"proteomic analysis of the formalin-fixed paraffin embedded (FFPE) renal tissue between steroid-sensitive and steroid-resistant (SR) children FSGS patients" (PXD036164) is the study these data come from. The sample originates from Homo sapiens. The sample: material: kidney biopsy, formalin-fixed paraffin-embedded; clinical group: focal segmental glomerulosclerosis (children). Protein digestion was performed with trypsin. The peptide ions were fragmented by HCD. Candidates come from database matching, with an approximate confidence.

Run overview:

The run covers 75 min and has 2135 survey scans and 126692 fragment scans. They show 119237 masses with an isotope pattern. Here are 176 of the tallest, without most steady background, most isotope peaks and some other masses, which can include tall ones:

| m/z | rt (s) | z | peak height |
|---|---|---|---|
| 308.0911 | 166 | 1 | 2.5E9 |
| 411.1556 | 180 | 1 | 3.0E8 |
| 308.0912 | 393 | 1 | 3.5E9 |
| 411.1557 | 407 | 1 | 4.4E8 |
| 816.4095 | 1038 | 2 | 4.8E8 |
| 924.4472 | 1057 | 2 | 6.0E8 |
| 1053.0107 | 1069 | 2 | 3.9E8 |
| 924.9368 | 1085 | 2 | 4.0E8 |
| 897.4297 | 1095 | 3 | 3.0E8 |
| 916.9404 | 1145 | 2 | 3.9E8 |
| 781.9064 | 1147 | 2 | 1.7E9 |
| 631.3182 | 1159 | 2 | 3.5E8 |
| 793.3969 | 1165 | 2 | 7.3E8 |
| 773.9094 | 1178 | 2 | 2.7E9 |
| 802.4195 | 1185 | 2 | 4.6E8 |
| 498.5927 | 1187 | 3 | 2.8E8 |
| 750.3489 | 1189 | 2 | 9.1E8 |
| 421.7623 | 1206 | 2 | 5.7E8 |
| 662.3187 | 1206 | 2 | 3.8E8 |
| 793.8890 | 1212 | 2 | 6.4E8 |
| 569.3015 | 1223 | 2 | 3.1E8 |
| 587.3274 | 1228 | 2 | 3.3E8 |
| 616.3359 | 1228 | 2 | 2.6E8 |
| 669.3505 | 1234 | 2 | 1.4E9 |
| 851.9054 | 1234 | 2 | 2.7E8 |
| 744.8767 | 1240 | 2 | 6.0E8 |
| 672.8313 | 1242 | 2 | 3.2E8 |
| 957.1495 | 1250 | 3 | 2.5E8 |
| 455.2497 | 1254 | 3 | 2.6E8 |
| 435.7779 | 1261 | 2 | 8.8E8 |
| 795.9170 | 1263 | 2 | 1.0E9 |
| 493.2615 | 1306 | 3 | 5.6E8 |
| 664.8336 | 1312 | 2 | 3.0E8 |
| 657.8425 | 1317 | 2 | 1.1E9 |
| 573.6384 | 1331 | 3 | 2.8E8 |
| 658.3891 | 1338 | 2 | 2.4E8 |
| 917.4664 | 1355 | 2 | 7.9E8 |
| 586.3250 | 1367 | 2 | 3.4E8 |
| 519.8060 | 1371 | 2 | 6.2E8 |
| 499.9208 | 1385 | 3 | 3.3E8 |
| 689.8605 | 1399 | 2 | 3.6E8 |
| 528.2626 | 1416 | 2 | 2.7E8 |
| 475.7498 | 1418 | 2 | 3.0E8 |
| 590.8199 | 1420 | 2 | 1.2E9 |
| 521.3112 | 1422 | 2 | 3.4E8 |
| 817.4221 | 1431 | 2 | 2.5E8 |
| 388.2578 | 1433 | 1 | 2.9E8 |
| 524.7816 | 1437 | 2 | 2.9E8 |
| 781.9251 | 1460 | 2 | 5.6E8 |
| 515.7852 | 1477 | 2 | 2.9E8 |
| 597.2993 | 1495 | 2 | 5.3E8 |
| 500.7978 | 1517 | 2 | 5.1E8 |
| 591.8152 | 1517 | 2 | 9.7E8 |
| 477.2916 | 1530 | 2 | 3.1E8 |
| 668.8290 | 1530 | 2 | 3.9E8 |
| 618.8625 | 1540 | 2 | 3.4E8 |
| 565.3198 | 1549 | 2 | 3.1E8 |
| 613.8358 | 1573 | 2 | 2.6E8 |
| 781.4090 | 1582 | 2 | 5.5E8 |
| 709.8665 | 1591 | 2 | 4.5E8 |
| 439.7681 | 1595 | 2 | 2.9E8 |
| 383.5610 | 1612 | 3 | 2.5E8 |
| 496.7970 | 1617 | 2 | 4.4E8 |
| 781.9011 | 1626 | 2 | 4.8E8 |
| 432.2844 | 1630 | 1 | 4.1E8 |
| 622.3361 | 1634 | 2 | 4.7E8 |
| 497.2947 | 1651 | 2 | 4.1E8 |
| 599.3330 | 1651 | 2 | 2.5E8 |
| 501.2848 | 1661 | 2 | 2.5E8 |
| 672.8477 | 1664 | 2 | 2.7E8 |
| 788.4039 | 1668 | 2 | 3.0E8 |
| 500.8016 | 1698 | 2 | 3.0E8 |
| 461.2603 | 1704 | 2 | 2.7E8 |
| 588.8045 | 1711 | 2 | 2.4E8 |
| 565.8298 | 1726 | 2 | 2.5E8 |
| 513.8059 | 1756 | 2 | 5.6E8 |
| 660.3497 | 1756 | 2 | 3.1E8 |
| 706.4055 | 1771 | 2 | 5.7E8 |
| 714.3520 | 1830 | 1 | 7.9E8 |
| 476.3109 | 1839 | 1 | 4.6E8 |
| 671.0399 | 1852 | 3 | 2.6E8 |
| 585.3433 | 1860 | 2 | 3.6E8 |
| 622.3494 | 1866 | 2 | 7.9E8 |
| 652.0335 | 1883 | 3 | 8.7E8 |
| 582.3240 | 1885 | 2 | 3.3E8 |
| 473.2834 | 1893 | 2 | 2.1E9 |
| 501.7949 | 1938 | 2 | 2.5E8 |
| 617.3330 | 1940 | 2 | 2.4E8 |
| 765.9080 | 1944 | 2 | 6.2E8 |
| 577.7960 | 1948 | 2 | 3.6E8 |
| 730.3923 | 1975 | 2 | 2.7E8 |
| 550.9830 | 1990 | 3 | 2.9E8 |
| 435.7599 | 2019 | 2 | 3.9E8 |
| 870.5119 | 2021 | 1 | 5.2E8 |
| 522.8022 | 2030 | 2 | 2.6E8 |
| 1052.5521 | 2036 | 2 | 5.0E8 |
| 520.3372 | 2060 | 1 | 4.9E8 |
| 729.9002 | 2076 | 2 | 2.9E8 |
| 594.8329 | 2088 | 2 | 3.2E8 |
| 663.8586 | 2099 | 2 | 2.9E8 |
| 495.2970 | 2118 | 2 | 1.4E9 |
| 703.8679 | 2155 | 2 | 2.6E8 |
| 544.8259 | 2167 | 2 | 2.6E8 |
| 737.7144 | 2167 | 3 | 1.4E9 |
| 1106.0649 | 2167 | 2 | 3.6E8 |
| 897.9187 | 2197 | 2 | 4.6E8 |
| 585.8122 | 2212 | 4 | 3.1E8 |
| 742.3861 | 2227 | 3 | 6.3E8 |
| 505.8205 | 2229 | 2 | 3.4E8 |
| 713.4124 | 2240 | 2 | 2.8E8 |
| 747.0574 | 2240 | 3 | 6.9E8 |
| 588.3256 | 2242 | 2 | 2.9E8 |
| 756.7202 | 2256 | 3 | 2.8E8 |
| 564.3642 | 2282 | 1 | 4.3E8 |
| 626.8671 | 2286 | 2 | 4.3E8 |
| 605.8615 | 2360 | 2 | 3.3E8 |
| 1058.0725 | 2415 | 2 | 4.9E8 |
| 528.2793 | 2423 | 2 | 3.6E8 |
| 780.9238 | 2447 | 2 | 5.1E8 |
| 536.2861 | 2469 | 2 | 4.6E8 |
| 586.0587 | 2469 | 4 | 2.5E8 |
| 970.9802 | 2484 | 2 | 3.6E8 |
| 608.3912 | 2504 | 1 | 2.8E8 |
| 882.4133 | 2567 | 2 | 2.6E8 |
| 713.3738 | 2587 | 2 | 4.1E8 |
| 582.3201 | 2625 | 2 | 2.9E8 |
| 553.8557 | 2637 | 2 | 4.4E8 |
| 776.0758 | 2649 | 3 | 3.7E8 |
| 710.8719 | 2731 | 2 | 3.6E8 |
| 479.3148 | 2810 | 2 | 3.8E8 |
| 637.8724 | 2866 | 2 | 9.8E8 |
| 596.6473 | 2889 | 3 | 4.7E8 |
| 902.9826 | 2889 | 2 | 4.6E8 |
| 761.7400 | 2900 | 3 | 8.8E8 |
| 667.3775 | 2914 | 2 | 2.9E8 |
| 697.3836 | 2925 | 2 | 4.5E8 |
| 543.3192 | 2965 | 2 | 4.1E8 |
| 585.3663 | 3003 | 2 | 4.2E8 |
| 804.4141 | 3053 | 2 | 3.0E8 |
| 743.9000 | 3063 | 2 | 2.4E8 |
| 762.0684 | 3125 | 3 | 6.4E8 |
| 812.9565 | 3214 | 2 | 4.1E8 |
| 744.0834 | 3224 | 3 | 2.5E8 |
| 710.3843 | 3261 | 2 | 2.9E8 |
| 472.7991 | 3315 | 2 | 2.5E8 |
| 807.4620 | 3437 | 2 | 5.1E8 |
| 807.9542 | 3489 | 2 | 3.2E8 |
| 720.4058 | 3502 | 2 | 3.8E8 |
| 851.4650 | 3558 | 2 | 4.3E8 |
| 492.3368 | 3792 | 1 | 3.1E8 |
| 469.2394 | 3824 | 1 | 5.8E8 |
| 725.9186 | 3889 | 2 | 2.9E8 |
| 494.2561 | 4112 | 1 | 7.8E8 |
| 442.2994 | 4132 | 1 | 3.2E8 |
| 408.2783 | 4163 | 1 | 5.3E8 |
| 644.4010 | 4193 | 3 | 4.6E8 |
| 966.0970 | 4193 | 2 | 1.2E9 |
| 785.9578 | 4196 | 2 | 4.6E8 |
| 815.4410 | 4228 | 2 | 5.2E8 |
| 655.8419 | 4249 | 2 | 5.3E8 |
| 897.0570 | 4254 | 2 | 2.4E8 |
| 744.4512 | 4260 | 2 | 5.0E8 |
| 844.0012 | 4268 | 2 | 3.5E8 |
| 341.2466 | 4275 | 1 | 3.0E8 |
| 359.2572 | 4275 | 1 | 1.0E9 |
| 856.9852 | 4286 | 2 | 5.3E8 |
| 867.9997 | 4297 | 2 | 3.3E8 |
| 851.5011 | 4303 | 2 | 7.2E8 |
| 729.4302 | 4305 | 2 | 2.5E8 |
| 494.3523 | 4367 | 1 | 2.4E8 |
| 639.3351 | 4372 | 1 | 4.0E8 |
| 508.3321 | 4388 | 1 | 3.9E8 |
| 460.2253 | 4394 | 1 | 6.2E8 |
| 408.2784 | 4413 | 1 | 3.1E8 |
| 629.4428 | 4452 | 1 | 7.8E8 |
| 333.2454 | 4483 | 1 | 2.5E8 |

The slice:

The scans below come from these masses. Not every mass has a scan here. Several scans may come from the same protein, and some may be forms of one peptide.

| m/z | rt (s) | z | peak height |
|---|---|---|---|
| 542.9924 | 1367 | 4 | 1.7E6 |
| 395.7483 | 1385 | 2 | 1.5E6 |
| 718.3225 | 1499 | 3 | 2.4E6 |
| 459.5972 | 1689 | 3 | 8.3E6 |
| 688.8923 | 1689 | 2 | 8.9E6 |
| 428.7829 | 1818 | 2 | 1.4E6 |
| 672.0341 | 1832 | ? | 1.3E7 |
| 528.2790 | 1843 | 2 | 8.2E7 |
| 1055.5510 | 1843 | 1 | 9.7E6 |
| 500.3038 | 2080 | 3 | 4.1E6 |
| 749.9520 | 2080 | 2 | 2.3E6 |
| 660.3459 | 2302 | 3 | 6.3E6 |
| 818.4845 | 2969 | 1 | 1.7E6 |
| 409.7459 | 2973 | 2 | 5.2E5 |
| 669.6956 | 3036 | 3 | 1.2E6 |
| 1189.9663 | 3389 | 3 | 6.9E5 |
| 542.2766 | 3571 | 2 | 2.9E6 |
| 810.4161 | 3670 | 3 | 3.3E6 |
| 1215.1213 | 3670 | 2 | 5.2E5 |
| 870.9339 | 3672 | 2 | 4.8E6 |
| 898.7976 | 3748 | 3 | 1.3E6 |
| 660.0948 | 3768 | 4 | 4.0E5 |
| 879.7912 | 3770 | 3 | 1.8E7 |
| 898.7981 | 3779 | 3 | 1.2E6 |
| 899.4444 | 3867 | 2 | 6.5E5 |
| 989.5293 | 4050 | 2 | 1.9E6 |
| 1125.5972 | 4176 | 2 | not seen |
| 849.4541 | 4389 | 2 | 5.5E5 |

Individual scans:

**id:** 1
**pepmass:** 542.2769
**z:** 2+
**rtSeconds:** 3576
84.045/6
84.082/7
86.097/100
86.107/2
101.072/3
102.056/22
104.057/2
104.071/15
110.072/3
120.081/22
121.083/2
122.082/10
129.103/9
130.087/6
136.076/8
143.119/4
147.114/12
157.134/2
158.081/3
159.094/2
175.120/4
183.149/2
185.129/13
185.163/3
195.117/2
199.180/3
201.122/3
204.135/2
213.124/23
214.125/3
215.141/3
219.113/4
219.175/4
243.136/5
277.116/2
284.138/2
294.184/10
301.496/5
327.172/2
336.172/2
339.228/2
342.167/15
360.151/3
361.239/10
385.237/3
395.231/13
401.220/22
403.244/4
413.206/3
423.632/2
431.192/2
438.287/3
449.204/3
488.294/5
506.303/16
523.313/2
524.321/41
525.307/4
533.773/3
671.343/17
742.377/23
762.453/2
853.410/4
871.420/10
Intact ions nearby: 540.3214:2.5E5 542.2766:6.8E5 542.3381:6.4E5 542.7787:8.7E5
Leading candidate: (+27.99)-ALEAFETFK
Match probability: 85%
From: Sorbitol dehydrogenase (SORD, Q00796)
Peak assignments:
84.045  E-H2O immonium
84.082  K-NH3 immonium
86.097  L/I immonium
102.056  E immonium
120.081  F immonium
121.083  F immonium 13C
129.103  y1-H2O
130.087  y1-NH3
147.114  y1
185.129  a2
213.124  b2
215.141  int(LE-CO)
219.113  int(AF)
243.136  int(LE)
294.184  y2
327.172  y5-H2O(2+)
336.172  y5(2+)
342.167  b3
395.231  y3
413.206  b4
449.204  int(AFET)
671.343  y5
742.377  y6
853.410  y7-H2O
871.420  y7

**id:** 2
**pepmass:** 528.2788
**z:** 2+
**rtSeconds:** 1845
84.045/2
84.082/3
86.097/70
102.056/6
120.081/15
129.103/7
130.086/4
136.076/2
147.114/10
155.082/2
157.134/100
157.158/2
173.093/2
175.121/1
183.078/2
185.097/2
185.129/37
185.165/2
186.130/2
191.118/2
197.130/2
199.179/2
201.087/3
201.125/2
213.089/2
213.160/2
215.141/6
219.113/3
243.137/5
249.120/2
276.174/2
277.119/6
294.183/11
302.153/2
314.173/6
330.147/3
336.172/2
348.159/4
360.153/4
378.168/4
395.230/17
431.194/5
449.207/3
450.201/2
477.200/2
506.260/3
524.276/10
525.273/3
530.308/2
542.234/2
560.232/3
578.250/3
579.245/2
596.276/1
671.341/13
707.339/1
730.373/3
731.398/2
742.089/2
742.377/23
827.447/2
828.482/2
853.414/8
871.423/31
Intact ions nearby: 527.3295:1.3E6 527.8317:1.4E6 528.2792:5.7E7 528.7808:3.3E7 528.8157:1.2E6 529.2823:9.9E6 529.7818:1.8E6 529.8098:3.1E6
Relative to scan 1, the neutral mass is about 28.00 Da lighter. The peaks in common include scan 1's y1, y2, y3, y5, y5(2+), y6 and y7. Shifted by that mass: that scan's b2 to 185.129, b3 to 314.173.
Leading candidate: ALEAFETFK
Match probability: 99%
From: Sorbitol dehydrogenase (SORD, Q00796)
Peak assignments:
84.045  E-H2O immonium
84.082  K-NH3 immonium
86.097  L/I immonium
102.056  E immonium
120.081  F immonium
129.103  y1-H2O
130.086  y1-NH3
147.114  y1
157.134  a2
173.093  int(EA-CO)
183.078  int(EA-H2O)
185.129  b2
191.118  int(AF-CO)
201.087  int(EA)
215.141  int(LE-CO)
219.113  int(AF)
243.137  int(LE)
276.174  y2-H2O
277.119  int(FE)
294.183  y2
314.173  b3
330.147  int(EAF-H2O)
336.172  y5(2+)
348.159  int(EAF)
378.168  int(FET)
395.230  y3
449.207  int(AFET)
477.200  int(EAFE)
506.260  y4-H2O
524.276  y4
671.341  y5
742.377  y6
853.414  y7-H2O
871.423  y7

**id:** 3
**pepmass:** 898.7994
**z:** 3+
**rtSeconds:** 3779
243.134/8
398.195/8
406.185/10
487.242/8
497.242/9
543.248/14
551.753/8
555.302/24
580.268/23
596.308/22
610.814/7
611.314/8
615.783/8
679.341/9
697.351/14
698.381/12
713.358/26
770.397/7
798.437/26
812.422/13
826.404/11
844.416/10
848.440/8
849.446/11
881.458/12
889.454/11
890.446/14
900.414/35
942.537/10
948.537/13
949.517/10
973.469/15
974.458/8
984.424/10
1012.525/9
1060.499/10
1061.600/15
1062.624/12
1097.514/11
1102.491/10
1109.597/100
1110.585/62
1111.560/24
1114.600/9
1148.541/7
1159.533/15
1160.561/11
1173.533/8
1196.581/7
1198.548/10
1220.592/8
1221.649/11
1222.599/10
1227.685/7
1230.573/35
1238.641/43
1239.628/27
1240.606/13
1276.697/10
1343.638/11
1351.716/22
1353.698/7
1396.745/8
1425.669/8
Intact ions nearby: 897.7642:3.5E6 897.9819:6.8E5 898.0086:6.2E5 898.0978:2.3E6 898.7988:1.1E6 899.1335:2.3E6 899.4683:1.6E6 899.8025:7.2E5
Leading candidate: (+57.02)-LPDNVTFEEGALIEPLSVGIHAC(+57.02)R
Match probability: 75%
From: Sorbitol dehydrogenase (SORD, Q00796), if the peptide is right
Peak assignments:
243.134  int(IE)
398.195  y7-NH3(2+)
406.185  y3
497.242  b4
543.248  y4
555.302  y10(2+)
596.308  b5
610.814  y11-H2O(2+)
611.314  y11-NH3(2+)
679.341  b6-H2O
697.351  b6
713.358  y6
812.422  y7
826.404  b7-H2O
844.416  b7
881.458  y8-H2O
973.469  b8
1012.525  y9
1102.491  b9
1109.597  y10
1159.533  b10
1230.573  b11
1238.641  y11
1343.638  b12
1351.716  y12

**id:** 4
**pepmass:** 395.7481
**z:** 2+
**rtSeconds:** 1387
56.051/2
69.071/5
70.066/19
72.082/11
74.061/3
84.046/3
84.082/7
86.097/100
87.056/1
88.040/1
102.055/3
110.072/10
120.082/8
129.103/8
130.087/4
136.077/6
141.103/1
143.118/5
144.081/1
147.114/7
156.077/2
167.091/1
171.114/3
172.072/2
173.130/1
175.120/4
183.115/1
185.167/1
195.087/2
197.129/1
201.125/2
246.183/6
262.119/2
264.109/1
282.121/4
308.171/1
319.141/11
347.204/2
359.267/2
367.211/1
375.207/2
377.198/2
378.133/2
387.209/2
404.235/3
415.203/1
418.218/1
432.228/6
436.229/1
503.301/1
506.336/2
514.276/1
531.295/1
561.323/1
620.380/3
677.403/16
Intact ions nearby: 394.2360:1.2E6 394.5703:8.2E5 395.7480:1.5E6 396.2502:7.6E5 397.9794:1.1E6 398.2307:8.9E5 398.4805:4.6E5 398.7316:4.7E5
Leading candidate: IGNFIVK
Match probability: 99%
From: Sorbitol dehydrogenase (SORD, Q00796)
Peak assignments:
72.082  V immonium
84.082  K-NH3 immonium
86.097  L/I immonium
87.056  N immonium
120.082  F immonium
129.103  y1-H2O
130.087  y1-NH3
143.118  a2
147.114  y1
171.114  b2
172.072  int(GN)
246.183  y2
262.119  int(NF)
319.141  int(GNF)
359.267  y3
375.207  int(NFI)
415.203  b4-NH3
432.228  b4
506.336  y4
620.380  y5
677.403  y6

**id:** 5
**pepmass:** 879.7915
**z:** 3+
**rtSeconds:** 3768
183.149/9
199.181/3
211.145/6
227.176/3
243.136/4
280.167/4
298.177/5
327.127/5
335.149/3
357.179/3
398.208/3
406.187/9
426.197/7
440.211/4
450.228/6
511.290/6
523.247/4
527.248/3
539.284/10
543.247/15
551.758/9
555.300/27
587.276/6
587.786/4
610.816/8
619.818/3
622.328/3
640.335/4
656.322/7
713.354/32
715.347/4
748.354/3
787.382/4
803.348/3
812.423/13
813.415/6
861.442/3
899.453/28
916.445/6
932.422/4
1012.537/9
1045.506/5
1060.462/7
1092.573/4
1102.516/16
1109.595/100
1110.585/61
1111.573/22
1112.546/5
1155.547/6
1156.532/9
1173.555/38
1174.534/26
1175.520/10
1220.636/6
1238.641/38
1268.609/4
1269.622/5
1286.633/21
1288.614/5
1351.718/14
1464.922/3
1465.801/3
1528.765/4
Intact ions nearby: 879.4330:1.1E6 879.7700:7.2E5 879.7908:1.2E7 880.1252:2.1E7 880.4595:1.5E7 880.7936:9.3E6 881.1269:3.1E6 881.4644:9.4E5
Leading candidate: LPDNVTFEEGALIEPLSVGIHAC(+57.02)R
Match probability: 95%
Could also be: PLDNVTFEEGALIEPLSVGIHAC(+57.02)R (prob. 5%)
From: Sorbitol dehydrogenase (SORD, Q00796)
Peak assignments for the leading candidate:
183.149  a2
199.181  int(LI-CO)
211.145  b2
227.176  int(LI)
243.136  int(IE)
298.177  a3
335.149  y2
357.179  y6(2+)
406.187  y3
426.197  int(PDNV)
440.211  b4
450.228  y8(2+)
511.290  a5
527.248  int(PDNVT)
539.284  b5
543.247  y4
555.300  y10(2+)
610.816  y11-H2O(2+)
619.818  y11(2+)
622.328  b6-H2O
640.335  b6
656.322  y5
713.354  y6
812.423  y7
861.442  y16(2+)
899.453  y8
916.445  b8
1012.537  y9
1092.573  y10-NH3
1102.516  b10
1109.595  y10
1155.547  b11-H2O
1156.532  b11-NH3
1173.555  b11
1220.636  y11-H2O
1238.641  y11
1268.609  b12-H2O
1269.622  b12-NH3
1286.633  b12
1351.718  y12
1528.765  b14

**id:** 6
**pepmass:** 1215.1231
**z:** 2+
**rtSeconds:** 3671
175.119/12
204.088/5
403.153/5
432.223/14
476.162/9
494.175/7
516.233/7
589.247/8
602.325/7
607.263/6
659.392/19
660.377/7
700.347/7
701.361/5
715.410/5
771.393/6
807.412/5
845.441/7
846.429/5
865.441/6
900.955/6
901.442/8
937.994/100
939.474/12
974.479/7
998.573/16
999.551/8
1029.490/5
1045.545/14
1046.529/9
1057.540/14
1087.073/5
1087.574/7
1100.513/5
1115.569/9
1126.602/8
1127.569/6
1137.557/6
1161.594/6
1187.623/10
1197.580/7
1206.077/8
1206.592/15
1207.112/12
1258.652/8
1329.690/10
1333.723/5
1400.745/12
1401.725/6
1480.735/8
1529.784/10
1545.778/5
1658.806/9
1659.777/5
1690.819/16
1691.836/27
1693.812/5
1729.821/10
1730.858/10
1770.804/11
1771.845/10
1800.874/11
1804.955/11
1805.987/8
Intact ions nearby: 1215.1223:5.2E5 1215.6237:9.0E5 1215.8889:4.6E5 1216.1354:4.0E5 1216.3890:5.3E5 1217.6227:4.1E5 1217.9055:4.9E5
Leading candidate: AEDSLLAAEEAAAK(+14.02)AEADVASLNR
Match probability: 85%
From: Isoform 6 of Tropomyosin alpha-1 chain (TPM1, P09493-6)
Peak assignments:
175.119  y1
403.153  b4
516.233  b5
659.392  y6
700.347  b7
771.393  b8
845.441  y8
865.441  y17(2+)
900.955  y18(2+)
974.479  y9
1029.490  b10
1045.545  y10
1057.540  y21(2+)
1100.513  b11
1187.623  y11
1206.592  precursor-NH3(2+)
1258.652  y12
1329.690  y13
1400.745  y14
1529.784  y15
1658.806  y16
1770.804  b18
1800.874  y18

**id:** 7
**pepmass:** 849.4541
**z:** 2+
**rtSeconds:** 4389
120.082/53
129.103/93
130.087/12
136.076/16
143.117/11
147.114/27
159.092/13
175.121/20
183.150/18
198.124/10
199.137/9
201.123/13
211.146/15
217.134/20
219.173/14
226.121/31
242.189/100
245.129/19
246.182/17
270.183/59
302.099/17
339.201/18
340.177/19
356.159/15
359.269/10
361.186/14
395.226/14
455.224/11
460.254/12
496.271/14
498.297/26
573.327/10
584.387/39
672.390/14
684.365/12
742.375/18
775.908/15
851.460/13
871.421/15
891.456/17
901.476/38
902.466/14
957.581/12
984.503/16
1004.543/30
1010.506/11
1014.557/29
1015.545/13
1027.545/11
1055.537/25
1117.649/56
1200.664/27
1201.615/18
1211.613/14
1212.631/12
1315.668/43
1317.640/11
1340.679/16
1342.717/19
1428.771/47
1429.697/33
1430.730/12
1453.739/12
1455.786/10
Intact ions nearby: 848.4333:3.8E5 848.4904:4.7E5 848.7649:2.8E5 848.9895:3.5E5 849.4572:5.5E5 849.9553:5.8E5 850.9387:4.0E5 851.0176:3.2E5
Compared with scan 1, the neutral mass is about 614.35 Da heavier. Recurring here: that scan's y1, y3, y6 and y7. Shifted by that mass: that scan's b4 to 1027.545 (b9 here).
Leading candidate: FPLEK(+27.99)ALEAFETFK
Match probability: 90%
From: Sorbitol dehydrogenase (SORD, Q00796)
Peak assignments:
120.082  F immonium
129.103  y1-H2O
130.087  y1-NH3
147.114  y1
217.134  a2
245.129  b2
395.226  y3
742.375  y6
775.908  y13(2+)
871.421  y7
984.503  y8
1010.506  b9-NH3
1027.545  b9
1055.537  y9
1211.613  y10
1340.679  y11
1453.739  y12

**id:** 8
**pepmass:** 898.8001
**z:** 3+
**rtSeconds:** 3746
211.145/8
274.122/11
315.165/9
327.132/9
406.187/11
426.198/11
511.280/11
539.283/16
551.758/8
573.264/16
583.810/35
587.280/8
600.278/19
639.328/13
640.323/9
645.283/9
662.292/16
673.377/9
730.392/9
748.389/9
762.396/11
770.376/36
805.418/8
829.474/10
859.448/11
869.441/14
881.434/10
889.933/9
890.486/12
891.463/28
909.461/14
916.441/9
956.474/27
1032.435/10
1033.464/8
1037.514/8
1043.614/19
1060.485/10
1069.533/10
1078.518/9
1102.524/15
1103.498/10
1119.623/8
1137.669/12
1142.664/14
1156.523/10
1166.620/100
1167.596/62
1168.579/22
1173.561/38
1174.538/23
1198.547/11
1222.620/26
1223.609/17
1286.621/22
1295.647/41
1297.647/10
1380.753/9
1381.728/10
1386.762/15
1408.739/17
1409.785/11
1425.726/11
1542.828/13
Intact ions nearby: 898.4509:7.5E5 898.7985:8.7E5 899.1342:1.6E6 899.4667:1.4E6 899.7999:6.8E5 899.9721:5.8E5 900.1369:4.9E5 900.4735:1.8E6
Against scan 5, this peptide measures about 57.03 Da heavier. The peaks in common include that scan's b2, b5, b6, b8, b10, b11, b12 and y3. Shifted by that mass: that scan's y4 to 600.278, y6 to 770.376, y7 to 869.441, y8 to 956.474, y10 to 1166.620.
Leading candidate: LPDNVTFEEGALIEPLSVGIH(+57.02)AC(+57.02)R
Match probability: 90%
From: Sorbitol dehydrogenase (SORD, Q00796)
Peak assignments:
211.145  b2
315.165  int(NVT)
327.132  int(PDN)
406.187  y3
426.198  int(PDNV)
539.283  b5
583.810  y10(2+)
600.278  y4
639.328  y11-H2O(2+)
640.323  b6
770.376  y6
869.441  y7
916.441  b8
956.474  y8
1069.533  y19-H2O(2+)
1102.524  b10
1156.523  b11-NH3
1166.620  y10
1173.561  b11
1286.621  b12
1295.647  y11
1408.739  y12

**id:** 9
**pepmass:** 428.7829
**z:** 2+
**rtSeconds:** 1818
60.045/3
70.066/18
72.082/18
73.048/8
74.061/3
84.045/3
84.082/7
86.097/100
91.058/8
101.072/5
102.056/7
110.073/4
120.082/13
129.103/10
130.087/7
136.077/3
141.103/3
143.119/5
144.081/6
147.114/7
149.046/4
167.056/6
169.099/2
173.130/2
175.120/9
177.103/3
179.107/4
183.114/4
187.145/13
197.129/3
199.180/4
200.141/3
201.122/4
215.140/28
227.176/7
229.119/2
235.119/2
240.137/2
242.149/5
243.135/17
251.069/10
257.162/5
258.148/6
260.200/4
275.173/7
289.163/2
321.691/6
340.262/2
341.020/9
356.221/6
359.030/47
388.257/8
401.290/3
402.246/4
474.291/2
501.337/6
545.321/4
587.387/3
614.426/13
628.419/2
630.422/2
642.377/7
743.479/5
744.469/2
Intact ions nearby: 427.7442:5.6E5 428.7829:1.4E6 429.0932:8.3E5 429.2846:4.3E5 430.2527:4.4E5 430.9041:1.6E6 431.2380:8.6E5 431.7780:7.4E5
Leading candidate: LELLLQK
Match probability: 90%
Peak assignments:
84.045  E-H2O immonium
84.082  K-NH3 immonium
86.097  L/I immonium
101.072  Q immonium
102.056  E immonium
129.103  y1-H2O
130.087  y1-NH3
147.114  y1
199.180  int(LL-CO)
215.140  a2
227.176  int(LL)
242.149  int(LQ)
243.135  b2
257.162  y2-H2O
258.148  y2-NH3
275.173  y2
340.262  int(LLL)
356.221  b3
388.257  y3
501.337  y4
614.426  y5

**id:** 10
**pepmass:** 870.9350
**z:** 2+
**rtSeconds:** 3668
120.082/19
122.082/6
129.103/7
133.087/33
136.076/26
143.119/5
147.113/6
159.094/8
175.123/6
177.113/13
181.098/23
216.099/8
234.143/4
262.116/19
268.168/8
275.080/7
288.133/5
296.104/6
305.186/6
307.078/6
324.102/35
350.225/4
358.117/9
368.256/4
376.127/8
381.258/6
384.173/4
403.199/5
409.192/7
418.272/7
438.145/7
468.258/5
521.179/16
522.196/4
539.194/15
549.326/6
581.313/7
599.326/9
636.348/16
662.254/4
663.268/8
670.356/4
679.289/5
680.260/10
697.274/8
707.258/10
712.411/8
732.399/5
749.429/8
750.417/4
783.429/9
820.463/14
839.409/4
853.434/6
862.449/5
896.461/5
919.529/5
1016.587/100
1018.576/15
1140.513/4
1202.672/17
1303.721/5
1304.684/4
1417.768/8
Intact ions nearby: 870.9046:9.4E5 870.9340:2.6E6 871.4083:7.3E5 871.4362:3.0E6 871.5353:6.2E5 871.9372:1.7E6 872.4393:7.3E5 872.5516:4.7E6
Leading candidate: YC(+57.02)NTWPVAISMLASK
Match probability: 99%
From: Sorbitol dehydrogenase (SORD, Q00796)
Peak assignments:
129.103  y1-H2O
136.076  Y immonium
147.113  y1
159.094  W immonium
216.099  int(NT)
234.143  y2
268.168  int(PVA)
275.080  int(C(+57.02)N)
288.133  int(TW)
296.104  a2
305.186  y3
324.102  b2
418.272  y4
438.145  b3
521.179  b4-H2O
539.194  b4
599.326  int(PVAISM)
636.348  y6
707.258  b5-H2O
732.399  y7-NH3
749.429  y7
820.463  y8
919.529  y9
1016.587  y10
1202.672  y11
1303.721  y12
1417.768  y13

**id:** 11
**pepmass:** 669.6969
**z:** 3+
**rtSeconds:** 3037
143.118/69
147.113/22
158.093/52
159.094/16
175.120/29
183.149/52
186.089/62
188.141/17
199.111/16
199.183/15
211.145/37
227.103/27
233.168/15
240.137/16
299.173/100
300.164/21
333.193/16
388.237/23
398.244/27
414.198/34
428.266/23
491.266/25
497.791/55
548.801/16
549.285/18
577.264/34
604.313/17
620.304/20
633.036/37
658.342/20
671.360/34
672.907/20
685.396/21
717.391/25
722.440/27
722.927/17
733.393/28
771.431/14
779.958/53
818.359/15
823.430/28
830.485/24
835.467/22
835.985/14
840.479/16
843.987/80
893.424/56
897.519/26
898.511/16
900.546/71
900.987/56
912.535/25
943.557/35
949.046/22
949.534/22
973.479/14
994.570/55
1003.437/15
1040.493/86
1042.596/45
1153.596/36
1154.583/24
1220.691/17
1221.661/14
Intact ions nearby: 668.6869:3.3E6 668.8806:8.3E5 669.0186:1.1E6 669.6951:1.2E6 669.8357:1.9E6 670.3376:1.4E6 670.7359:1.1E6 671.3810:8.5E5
Leading candidate: (+57.02)-LENYPIPEPGPNEVLLR
Match probability: 40%
From: Sorbitol dehydrogenase (SORD, Q00796), if the peptide is right
Peak assignments:
143.118  a1
158.093  y1-NH3
175.120  y1
414.198  b3
497.791  y9(2+)
577.264  b4
897.519  y8
994.570  y9

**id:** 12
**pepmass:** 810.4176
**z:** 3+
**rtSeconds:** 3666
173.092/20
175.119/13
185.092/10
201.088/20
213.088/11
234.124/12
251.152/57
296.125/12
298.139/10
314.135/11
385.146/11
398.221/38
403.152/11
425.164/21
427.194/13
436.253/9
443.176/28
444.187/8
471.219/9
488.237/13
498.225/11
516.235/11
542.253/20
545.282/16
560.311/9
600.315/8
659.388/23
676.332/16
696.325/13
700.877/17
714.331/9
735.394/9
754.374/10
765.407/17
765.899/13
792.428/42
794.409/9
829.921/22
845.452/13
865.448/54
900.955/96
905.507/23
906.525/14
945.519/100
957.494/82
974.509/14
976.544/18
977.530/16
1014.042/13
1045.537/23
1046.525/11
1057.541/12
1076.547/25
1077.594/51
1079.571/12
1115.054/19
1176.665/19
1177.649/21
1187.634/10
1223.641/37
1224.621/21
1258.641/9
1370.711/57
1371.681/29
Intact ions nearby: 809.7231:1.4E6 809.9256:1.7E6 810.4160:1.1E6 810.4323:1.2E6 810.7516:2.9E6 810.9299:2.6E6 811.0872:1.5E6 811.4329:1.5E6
The same neutral mass as scan 6, in a different charge state and at about the same time. Shared peaks include scan 6's y1, y6, y8, y10, y11, y17(2+), y18(2+) and y21(2+).
Leading candidate: AEDSLLAAEEAAAK(+14.02)AEADVASLNR
Match probability: 85%
From: Isoform 6 of Tropomyosin alpha-1 chain (TPM1, P09493-6)
Peak assignments:
173.092  a2
175.119  y1
201.088  b2
403.152  b4
488.237  a5
498.225  b5-H2O
516.235  b5
560.311  y5
659.388  y6
700.877  y14(2+)
765.407  y15(2+)
829.921  y16(2+)
845.452  y8
865.448  y17(2+)
900.955  y18(2+)
957.494  y19(2+)
974.509  y9
1014.042  y20(2+)
1045.537  y10
1057.541  y21(2+)
1115.054  y22(2+)
1187.634  y11

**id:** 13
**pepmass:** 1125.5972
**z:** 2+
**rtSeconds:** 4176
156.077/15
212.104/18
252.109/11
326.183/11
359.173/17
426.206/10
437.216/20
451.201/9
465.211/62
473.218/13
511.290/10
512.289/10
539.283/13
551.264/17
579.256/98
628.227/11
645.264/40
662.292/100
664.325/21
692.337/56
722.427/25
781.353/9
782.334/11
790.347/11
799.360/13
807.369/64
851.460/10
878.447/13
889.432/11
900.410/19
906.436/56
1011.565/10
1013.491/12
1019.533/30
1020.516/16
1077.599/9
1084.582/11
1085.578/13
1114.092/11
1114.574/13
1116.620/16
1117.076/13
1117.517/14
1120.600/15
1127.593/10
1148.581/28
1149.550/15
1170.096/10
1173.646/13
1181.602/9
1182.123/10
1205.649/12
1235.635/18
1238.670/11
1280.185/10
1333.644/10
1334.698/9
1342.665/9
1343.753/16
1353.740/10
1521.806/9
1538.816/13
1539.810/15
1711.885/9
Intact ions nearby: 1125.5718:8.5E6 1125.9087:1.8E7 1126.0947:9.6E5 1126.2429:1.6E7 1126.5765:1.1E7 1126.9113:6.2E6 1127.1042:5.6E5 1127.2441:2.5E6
Relative to scan 5, this peptide measures about 387.17 Da lighter. Recurring here: that scan's b5. Moved by the same mass: scan 5's y4 to 156.077 (y1 here), y6 to 326.183 (y3 here), y8 to 512.289 (y5 here), y10 to 722.427 (y7 here), y11 to 851.460 (y8 here).
Leading candidate: LPDNVTFEEGALIEPLSVGIH
Match probability: 65%
From: Sorbitol dehydrogenase (SORD, Q00796), if the peptide is right
Peak assignments:
156.077  y1
326.183  y3
511.290  a5
512.289  y5
539.283  b5
722.427  y7
851.460  y8
1020.516  y19(2+)
1117.076  precursor-NH3(2+)
1711.885  y16

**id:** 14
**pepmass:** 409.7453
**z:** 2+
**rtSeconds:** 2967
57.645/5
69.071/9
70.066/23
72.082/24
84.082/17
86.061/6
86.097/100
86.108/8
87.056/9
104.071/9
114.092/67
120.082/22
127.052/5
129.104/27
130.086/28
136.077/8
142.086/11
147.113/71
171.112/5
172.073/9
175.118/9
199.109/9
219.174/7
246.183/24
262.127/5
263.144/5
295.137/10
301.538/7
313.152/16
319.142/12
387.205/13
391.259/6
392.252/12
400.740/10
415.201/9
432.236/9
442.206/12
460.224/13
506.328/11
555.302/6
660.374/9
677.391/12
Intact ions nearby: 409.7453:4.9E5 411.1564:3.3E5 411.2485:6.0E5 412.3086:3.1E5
Against scan 4, the neutral mass is about 27.99 Da heavier. Recurring here: scan 4's y1, y2, y4 and y6. Shifted by that mass: that scan's b2 to 199.109, b4 to 460.224.
Leading candidate: (+27.99)-IGNFIVK
Match probability: 90%
From: Sorbitol dehydrogenase (SORD, Q00796)
Peak assignments:
72.082  V immonium
84.082  K-NH3 immonium
86.097  L/I immonium
87.056  N immonium
114.092  a1
120.082  F immonium
129.104  y1-H2O
130.086  y1-NH3
142.086  b1
147.113  y1
171.112  a2
172.073  int(GN)
199.109  b2
246.183  y2
295.137  b3-H2O
313.152  b3
319.142  int(GNF)
400.740  precursor-H2O(2+)
442.206  b4-H2O
460.224  b4
506.328  y4
555.302  b5-H2O
660.374  y6-NH3
677.391  y6

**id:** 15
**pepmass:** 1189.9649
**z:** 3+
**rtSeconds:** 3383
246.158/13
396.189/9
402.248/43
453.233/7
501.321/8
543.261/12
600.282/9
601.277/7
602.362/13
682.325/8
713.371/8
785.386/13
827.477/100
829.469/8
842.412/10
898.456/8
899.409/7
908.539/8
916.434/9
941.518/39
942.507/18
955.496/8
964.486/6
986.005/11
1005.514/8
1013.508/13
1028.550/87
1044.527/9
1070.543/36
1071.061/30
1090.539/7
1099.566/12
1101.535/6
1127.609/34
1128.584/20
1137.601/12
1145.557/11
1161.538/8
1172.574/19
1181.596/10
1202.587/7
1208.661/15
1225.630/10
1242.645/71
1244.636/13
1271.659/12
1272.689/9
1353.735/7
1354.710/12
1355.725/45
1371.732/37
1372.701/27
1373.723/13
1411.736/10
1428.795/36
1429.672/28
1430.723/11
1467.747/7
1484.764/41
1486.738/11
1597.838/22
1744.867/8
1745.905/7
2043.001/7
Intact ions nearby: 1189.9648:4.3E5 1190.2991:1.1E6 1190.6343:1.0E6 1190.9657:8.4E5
Leading candidate: LITKPQNLNDAYGPPSNFLEIDVSNPQTVGVGR(+14.02)
Match probability: 85%
From: Sorting nexin-3 (SNX3, O60493)
Peak assignments:
246.158  y2
396.189  int(PPSN)
402.248  y4
501.321  y5
543.261  int(PPSNF)
602.362  y6
827.477  y8
941.518  y9
964.486  y18-H2O(2+)
986.005  b18(2+)
1013.508  y19-NH3(2+)
1028.550  y10
1070.543  y20(2+)
1090.539  y21-NH3(2+)
1127.609  y11
1208.661  b11
1225.630  y12-NH3
1242.645  y12
1353.735  b12-H2O
1354.710  b12-NH3
1355.725  y13
1371.732  b12
1411.736  b13-NH3
1467.747  y14-NH3
1484.764  y14
1597.838  y15

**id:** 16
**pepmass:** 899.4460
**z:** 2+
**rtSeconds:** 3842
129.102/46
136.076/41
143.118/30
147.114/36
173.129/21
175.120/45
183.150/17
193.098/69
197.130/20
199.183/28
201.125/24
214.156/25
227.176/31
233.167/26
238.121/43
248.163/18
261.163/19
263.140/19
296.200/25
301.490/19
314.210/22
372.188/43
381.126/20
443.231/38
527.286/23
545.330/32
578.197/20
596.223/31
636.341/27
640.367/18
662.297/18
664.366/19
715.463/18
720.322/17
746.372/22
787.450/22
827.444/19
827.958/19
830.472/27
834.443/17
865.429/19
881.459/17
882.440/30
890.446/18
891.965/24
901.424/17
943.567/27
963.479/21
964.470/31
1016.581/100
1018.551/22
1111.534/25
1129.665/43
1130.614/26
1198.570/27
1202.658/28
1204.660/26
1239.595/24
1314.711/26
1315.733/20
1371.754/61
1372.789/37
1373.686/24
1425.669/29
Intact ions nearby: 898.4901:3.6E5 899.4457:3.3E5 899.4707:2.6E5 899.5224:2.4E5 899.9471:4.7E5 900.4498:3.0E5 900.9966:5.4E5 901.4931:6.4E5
Leading candidate: (+57.02)-YC(+57.02)NTWPVAISMLASK
Match probability: 40%
From: Sorbitol dehydrogenase (SORD, Q00796), if the peptide is right
Peak assignments:
129.102  y1-H2O
136.076  Y immonium
147.114  y1
193.098  a1
381.126  b2
578.197  b4-H2O
596.223  b4
636.341  y6
890.446  precursor-H2O(2+)
1016.581  y10
1202.658  y11

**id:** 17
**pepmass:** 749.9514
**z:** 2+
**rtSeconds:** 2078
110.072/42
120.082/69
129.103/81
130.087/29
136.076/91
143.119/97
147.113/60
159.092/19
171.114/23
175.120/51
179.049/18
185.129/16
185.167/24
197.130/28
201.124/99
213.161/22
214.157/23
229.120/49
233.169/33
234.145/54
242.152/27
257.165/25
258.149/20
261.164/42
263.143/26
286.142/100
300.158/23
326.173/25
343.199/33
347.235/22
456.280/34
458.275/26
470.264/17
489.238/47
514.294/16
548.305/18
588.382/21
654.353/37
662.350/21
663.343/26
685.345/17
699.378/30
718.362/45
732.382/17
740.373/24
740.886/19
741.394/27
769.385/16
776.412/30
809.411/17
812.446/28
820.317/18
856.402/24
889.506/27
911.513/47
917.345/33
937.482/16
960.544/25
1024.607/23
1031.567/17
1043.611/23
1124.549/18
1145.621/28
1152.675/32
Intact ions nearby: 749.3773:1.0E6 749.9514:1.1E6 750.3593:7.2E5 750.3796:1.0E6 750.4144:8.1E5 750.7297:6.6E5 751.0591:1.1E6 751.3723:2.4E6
Leading candidate: AK(+14.02)EIGADLVLQISK
Match probability: 85%
From: Sorbitol dehydrogenase (SORD, Q00796)
Peak assignments:
129.103  y1-H2O
130.087  y1-NH3
147.113  y1
197.130  b2-NH3
214.157  b2
234.145  y2
242.152  int(IGA)
300.158  int(EIG)
326.173  b3-NH3
343.199  b3
347.235  y3
456.280  b4
458.275  y8(2+)
588.382  y5
699.378  b7
812.446  b8
911.513  b9
1024.607  b10
1043.611  y10
1152.675  b11

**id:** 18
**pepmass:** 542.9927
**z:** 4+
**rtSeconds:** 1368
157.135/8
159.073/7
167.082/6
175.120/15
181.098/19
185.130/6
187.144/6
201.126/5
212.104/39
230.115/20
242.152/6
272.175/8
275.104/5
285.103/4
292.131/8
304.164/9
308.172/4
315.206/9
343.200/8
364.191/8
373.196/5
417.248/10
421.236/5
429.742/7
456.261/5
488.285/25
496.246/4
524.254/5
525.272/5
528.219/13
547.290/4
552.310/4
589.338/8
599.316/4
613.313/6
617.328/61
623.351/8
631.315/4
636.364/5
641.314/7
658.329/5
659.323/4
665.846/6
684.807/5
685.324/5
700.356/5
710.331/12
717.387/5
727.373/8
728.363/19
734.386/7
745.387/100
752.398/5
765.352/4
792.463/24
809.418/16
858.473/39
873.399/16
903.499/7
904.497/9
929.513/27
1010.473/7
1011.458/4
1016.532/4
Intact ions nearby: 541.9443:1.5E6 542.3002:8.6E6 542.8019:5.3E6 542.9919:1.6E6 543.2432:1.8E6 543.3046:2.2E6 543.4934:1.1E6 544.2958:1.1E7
Leading candidate: M(+15.99)HSVGIC(+57.02)GSDVHYWEYGR
Match probability: 90%
From: Sorbitol dehydrogenase (SORD, Q00796)
Peak assignments:
175.120  y1
285.103  b2
524.254  y4
641.314  b6
684.807  y11(2+)
710.331  y5
873.399  y6
1011.458  y17(2+)

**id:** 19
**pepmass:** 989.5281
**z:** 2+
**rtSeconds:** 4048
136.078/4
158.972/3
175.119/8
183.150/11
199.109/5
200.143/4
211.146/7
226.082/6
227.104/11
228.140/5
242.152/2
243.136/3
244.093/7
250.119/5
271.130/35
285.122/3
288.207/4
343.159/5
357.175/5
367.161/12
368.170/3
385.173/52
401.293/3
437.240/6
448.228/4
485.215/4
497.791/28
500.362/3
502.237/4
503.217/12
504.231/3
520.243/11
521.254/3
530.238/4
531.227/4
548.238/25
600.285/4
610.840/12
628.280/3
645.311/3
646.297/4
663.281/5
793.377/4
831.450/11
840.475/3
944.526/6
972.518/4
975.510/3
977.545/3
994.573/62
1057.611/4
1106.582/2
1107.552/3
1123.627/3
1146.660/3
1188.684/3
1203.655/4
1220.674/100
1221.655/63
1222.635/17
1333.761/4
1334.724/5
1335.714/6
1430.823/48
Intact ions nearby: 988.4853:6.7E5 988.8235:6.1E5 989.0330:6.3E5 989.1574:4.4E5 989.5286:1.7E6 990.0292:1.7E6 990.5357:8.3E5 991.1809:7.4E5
Leading candidate: (+27.99)-LENYPIPEPGPNEVLLR
Match probability: 85%
From: Sorbitol dehydrogenase (SORD, Q00796)
Peak assignments:
136.078  Y immonium
175.119  y1
183.150  int(PI-CO)
199.109  int(PE-CO)
211.146  int(PI)
226.082  int(EN-H2O)
227.104  int(PE)
243.136  a2
244.093  int(EN)
271.130  b2
288.207  y2
357.175  a3
367.161  b3-H2O
385.173  b3
401.293  y3
437.240  int(PIPE)
497.791  y9(2+)
500.362  y4
520.243  a4
530.238  b4-H2O
548.238  b4
610.840  y11(2+)
977.545  y9-NH3
994.573  y9
1106.582  y10-NH3
1123.627  y10
1203.655  y11-NH3
1220.674  y11
1333.761  y12
1430.823  y13

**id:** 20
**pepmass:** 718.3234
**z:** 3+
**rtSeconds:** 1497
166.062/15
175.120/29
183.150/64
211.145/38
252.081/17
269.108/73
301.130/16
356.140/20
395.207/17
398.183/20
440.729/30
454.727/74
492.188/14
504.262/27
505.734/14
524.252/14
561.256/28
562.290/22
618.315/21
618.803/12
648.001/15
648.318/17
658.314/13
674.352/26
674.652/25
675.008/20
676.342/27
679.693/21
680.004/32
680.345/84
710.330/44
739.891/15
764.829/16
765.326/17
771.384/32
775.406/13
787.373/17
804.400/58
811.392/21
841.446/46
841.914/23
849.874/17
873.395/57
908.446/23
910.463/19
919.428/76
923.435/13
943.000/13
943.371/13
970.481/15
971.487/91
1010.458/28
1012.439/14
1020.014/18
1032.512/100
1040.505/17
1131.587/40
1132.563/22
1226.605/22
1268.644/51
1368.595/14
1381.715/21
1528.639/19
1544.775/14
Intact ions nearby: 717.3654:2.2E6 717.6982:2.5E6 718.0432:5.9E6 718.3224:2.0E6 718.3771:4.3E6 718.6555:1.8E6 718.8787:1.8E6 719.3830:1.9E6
Relative to scan 18, this peptide measures about 15.99 Da lighter. The peaks in common include scan 18's y1, y4, y5 and y6. Shifted by that mass: scan 18's b2 to 269.108.
Leading candidate: MHSVGIC(+57.02)GSDVHYWEYGR
Match probability: 99%
From: Sorbitol dehydrogenase (SORD, Q00796)
Peak assignments:
175.120  y1
269.108  b2
356.140  b3
395.207  y3
505.734  y7(2+)
524.252  y4
710.330  y5
764.829  y12(2+)
765.326  y12(2+) 13C
849.874  y14(2+)
873.395  y6
1010.458  y7
1368.595  y11
1528.639  y12
Likely co-fragmented peptide: IPPYHYIHVLDQNSNVSR (3+, m/z 718.04): b2 211.145, y6 676.342, b6 771.384, y7 804.400, y8 919.428, y9 1032.512, y10 1131.587, y11 1268.644

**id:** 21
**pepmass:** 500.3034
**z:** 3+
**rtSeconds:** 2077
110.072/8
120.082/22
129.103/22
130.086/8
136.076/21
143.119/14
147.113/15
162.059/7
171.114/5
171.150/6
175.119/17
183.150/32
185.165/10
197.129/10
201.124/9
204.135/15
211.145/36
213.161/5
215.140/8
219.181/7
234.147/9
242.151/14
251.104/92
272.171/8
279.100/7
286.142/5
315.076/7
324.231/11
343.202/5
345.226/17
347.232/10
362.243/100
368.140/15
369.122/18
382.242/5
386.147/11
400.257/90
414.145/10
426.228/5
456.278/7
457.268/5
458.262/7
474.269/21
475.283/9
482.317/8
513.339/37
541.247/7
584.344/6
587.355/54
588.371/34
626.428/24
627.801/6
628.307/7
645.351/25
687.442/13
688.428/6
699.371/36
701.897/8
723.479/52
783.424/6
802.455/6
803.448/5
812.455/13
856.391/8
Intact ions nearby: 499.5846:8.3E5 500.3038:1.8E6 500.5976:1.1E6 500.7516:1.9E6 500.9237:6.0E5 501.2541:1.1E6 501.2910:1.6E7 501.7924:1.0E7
Same neutral mass as scan 17, in a different charge state and at about the same time. The peaks in common include scan 17's b3, b4, b7, b8, y1, y2, y3 and y5.
Leading candidate: AK(+14.02)EIGADLVLQISK
Match probability: 75%
Could also be: AKE(+14.02)IGADLVLQISK (prob. 10%)
From: Sorbitol dehydrogenase (SORD, Q00796)
Peak assignments for the leading candidate:
129.103  y1-H2O
130.086  y1-NH3
147.113  y1
197.129  b2-NH3
234.147  y2
343.202  b3
347.232  y3
456.278  b4
458.262  y4-NH3
475.283  y4
584.344  b6
588.371  y5
687.442  y6
699.371  b7
812.455  b8

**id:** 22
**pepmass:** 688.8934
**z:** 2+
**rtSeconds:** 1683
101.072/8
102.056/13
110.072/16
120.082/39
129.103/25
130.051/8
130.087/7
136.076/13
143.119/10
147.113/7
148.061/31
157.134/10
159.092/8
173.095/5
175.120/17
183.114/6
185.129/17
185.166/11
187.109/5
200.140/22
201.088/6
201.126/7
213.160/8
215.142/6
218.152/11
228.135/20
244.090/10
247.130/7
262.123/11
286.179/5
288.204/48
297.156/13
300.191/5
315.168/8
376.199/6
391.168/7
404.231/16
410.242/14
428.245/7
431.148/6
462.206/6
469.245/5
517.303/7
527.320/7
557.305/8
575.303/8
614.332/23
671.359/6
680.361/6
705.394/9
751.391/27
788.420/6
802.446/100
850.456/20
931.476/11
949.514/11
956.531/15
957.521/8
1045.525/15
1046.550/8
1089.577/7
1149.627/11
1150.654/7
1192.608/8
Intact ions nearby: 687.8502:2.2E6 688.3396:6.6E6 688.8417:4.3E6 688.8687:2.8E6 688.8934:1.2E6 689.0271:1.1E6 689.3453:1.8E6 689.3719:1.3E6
Leading candidate: NLSLVVHGPGDLR
Match probability: 99%
From: Sorbitol dehydrogenase (SORD, Q00796)
Peak assignments:
110.072  H immonium
175.120  y1
185.166  int(LV-CO)
200.140  a2
213.160  int(LV)
228.135  b2
288.204  y2
297.156  b3-H2O
300.191  int(SLV)
315.168  b3
376.199  y7(2+)
410.242  b4-H2O
428.245  b4
527.320  b5
557.305  y5
614.332  y6
680.361  precursor-NH3(2+)
751.391  y7
802.446  b8-H2O
850.456  y8
949.514  y9
956.531  b10-H2O
957.521  b10-NH3
1089.577  b11
1149.627  y11

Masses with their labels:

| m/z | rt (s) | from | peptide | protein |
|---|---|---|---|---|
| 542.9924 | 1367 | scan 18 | M(+15.99)HSVGIC(+57.02)GSDVHYWEYGR | SORD |
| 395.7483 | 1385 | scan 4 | IGNFIVK | SORD |
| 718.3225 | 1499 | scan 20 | MHSVGIC(+57.02)GSDVHYWEYGR | SORD |
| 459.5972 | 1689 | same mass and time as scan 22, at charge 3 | NLSLVVHGPGDLR | SORD |
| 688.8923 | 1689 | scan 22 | NLSLVVHGPGDLR | SORD |
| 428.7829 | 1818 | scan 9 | LELLLQK | - |
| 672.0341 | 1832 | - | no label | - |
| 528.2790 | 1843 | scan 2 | ALEAFETFK | SORD |
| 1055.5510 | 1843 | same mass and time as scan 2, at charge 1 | ALEAFETFK | SORD |
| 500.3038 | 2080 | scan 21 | AK(+14.02)EIGADLVLQISK (site uncertain) | SORD |
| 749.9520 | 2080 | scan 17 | AK(+14.02)EIGADLVLQISK | SORD |
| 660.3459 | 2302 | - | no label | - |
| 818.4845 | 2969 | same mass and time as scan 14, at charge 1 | (+27.99)-IGNFIVK | SORD |
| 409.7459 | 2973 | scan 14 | (+27.99)-IGNFIVK | SORD |
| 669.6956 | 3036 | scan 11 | (+57.02)-LENYPIPEPGPNEVLLR (only a guess) | SORD, if the peptide is right |
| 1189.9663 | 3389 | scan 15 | LITKPQNLNDAYGPPSNFLEIDVSNPQTVGVGR(+14.02) | SNX3 |
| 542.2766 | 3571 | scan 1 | (+27.99)-ALEAFETFK | SORD |
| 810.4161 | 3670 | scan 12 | AEDSLLAAEEAAAK(+14.02)AEADVASLNR | TPM1 |
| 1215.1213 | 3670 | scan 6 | AEDSLLAAEEAAAK(+14.02)AEADVASLNR | TPM1 |
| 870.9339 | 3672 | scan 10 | YC(+57.02)NTWPVAISMLASK | SORD |
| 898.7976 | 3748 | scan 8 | LPDNVTFEEGALIEPLSVGIH(+57.02)AC(+57.02)R | SORD |
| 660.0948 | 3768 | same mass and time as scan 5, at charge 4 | LPDNVTFEEGALIEPLSVGIHAC(+57.02)R | SORD |
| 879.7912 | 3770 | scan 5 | LPDNVTFEEGALIEPLSVGIHAC(+57.02)R | SORD |
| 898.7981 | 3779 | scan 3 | (+57.02)-LPDNVTFEEGALIEPLSVGIHAC(+57.02)R (uncertain) | SORD, if the peptide is right |
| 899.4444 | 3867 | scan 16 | (+57.02)-YC(+57.02)NTWPVAISMLASK (only a guess) | SORD, if the peptide is right |
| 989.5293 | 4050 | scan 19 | (+27.99)-LENYPIPEPGPNEVLLR | SORD |
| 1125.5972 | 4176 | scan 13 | LPDNVTFEEGALIEPLSVGIH (uncertain) | SORD, if the peptide is right |
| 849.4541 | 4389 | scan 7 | FPLEK(+27.99)ALEAFETFK | SORD |

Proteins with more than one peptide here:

- Scans 1, 2, 4, 5, 7, 8, 10, 14, 17, 18, 19, 20, 21 and 22: 9 peptides of Sorbitol dehydrogenase (SORD, Q00796). These scans cover residues 9-63, 143-166, 213-226, 300-314 and 326-339 of its 357 residues. Scans 3, 11, 13 and 16 may belong here too.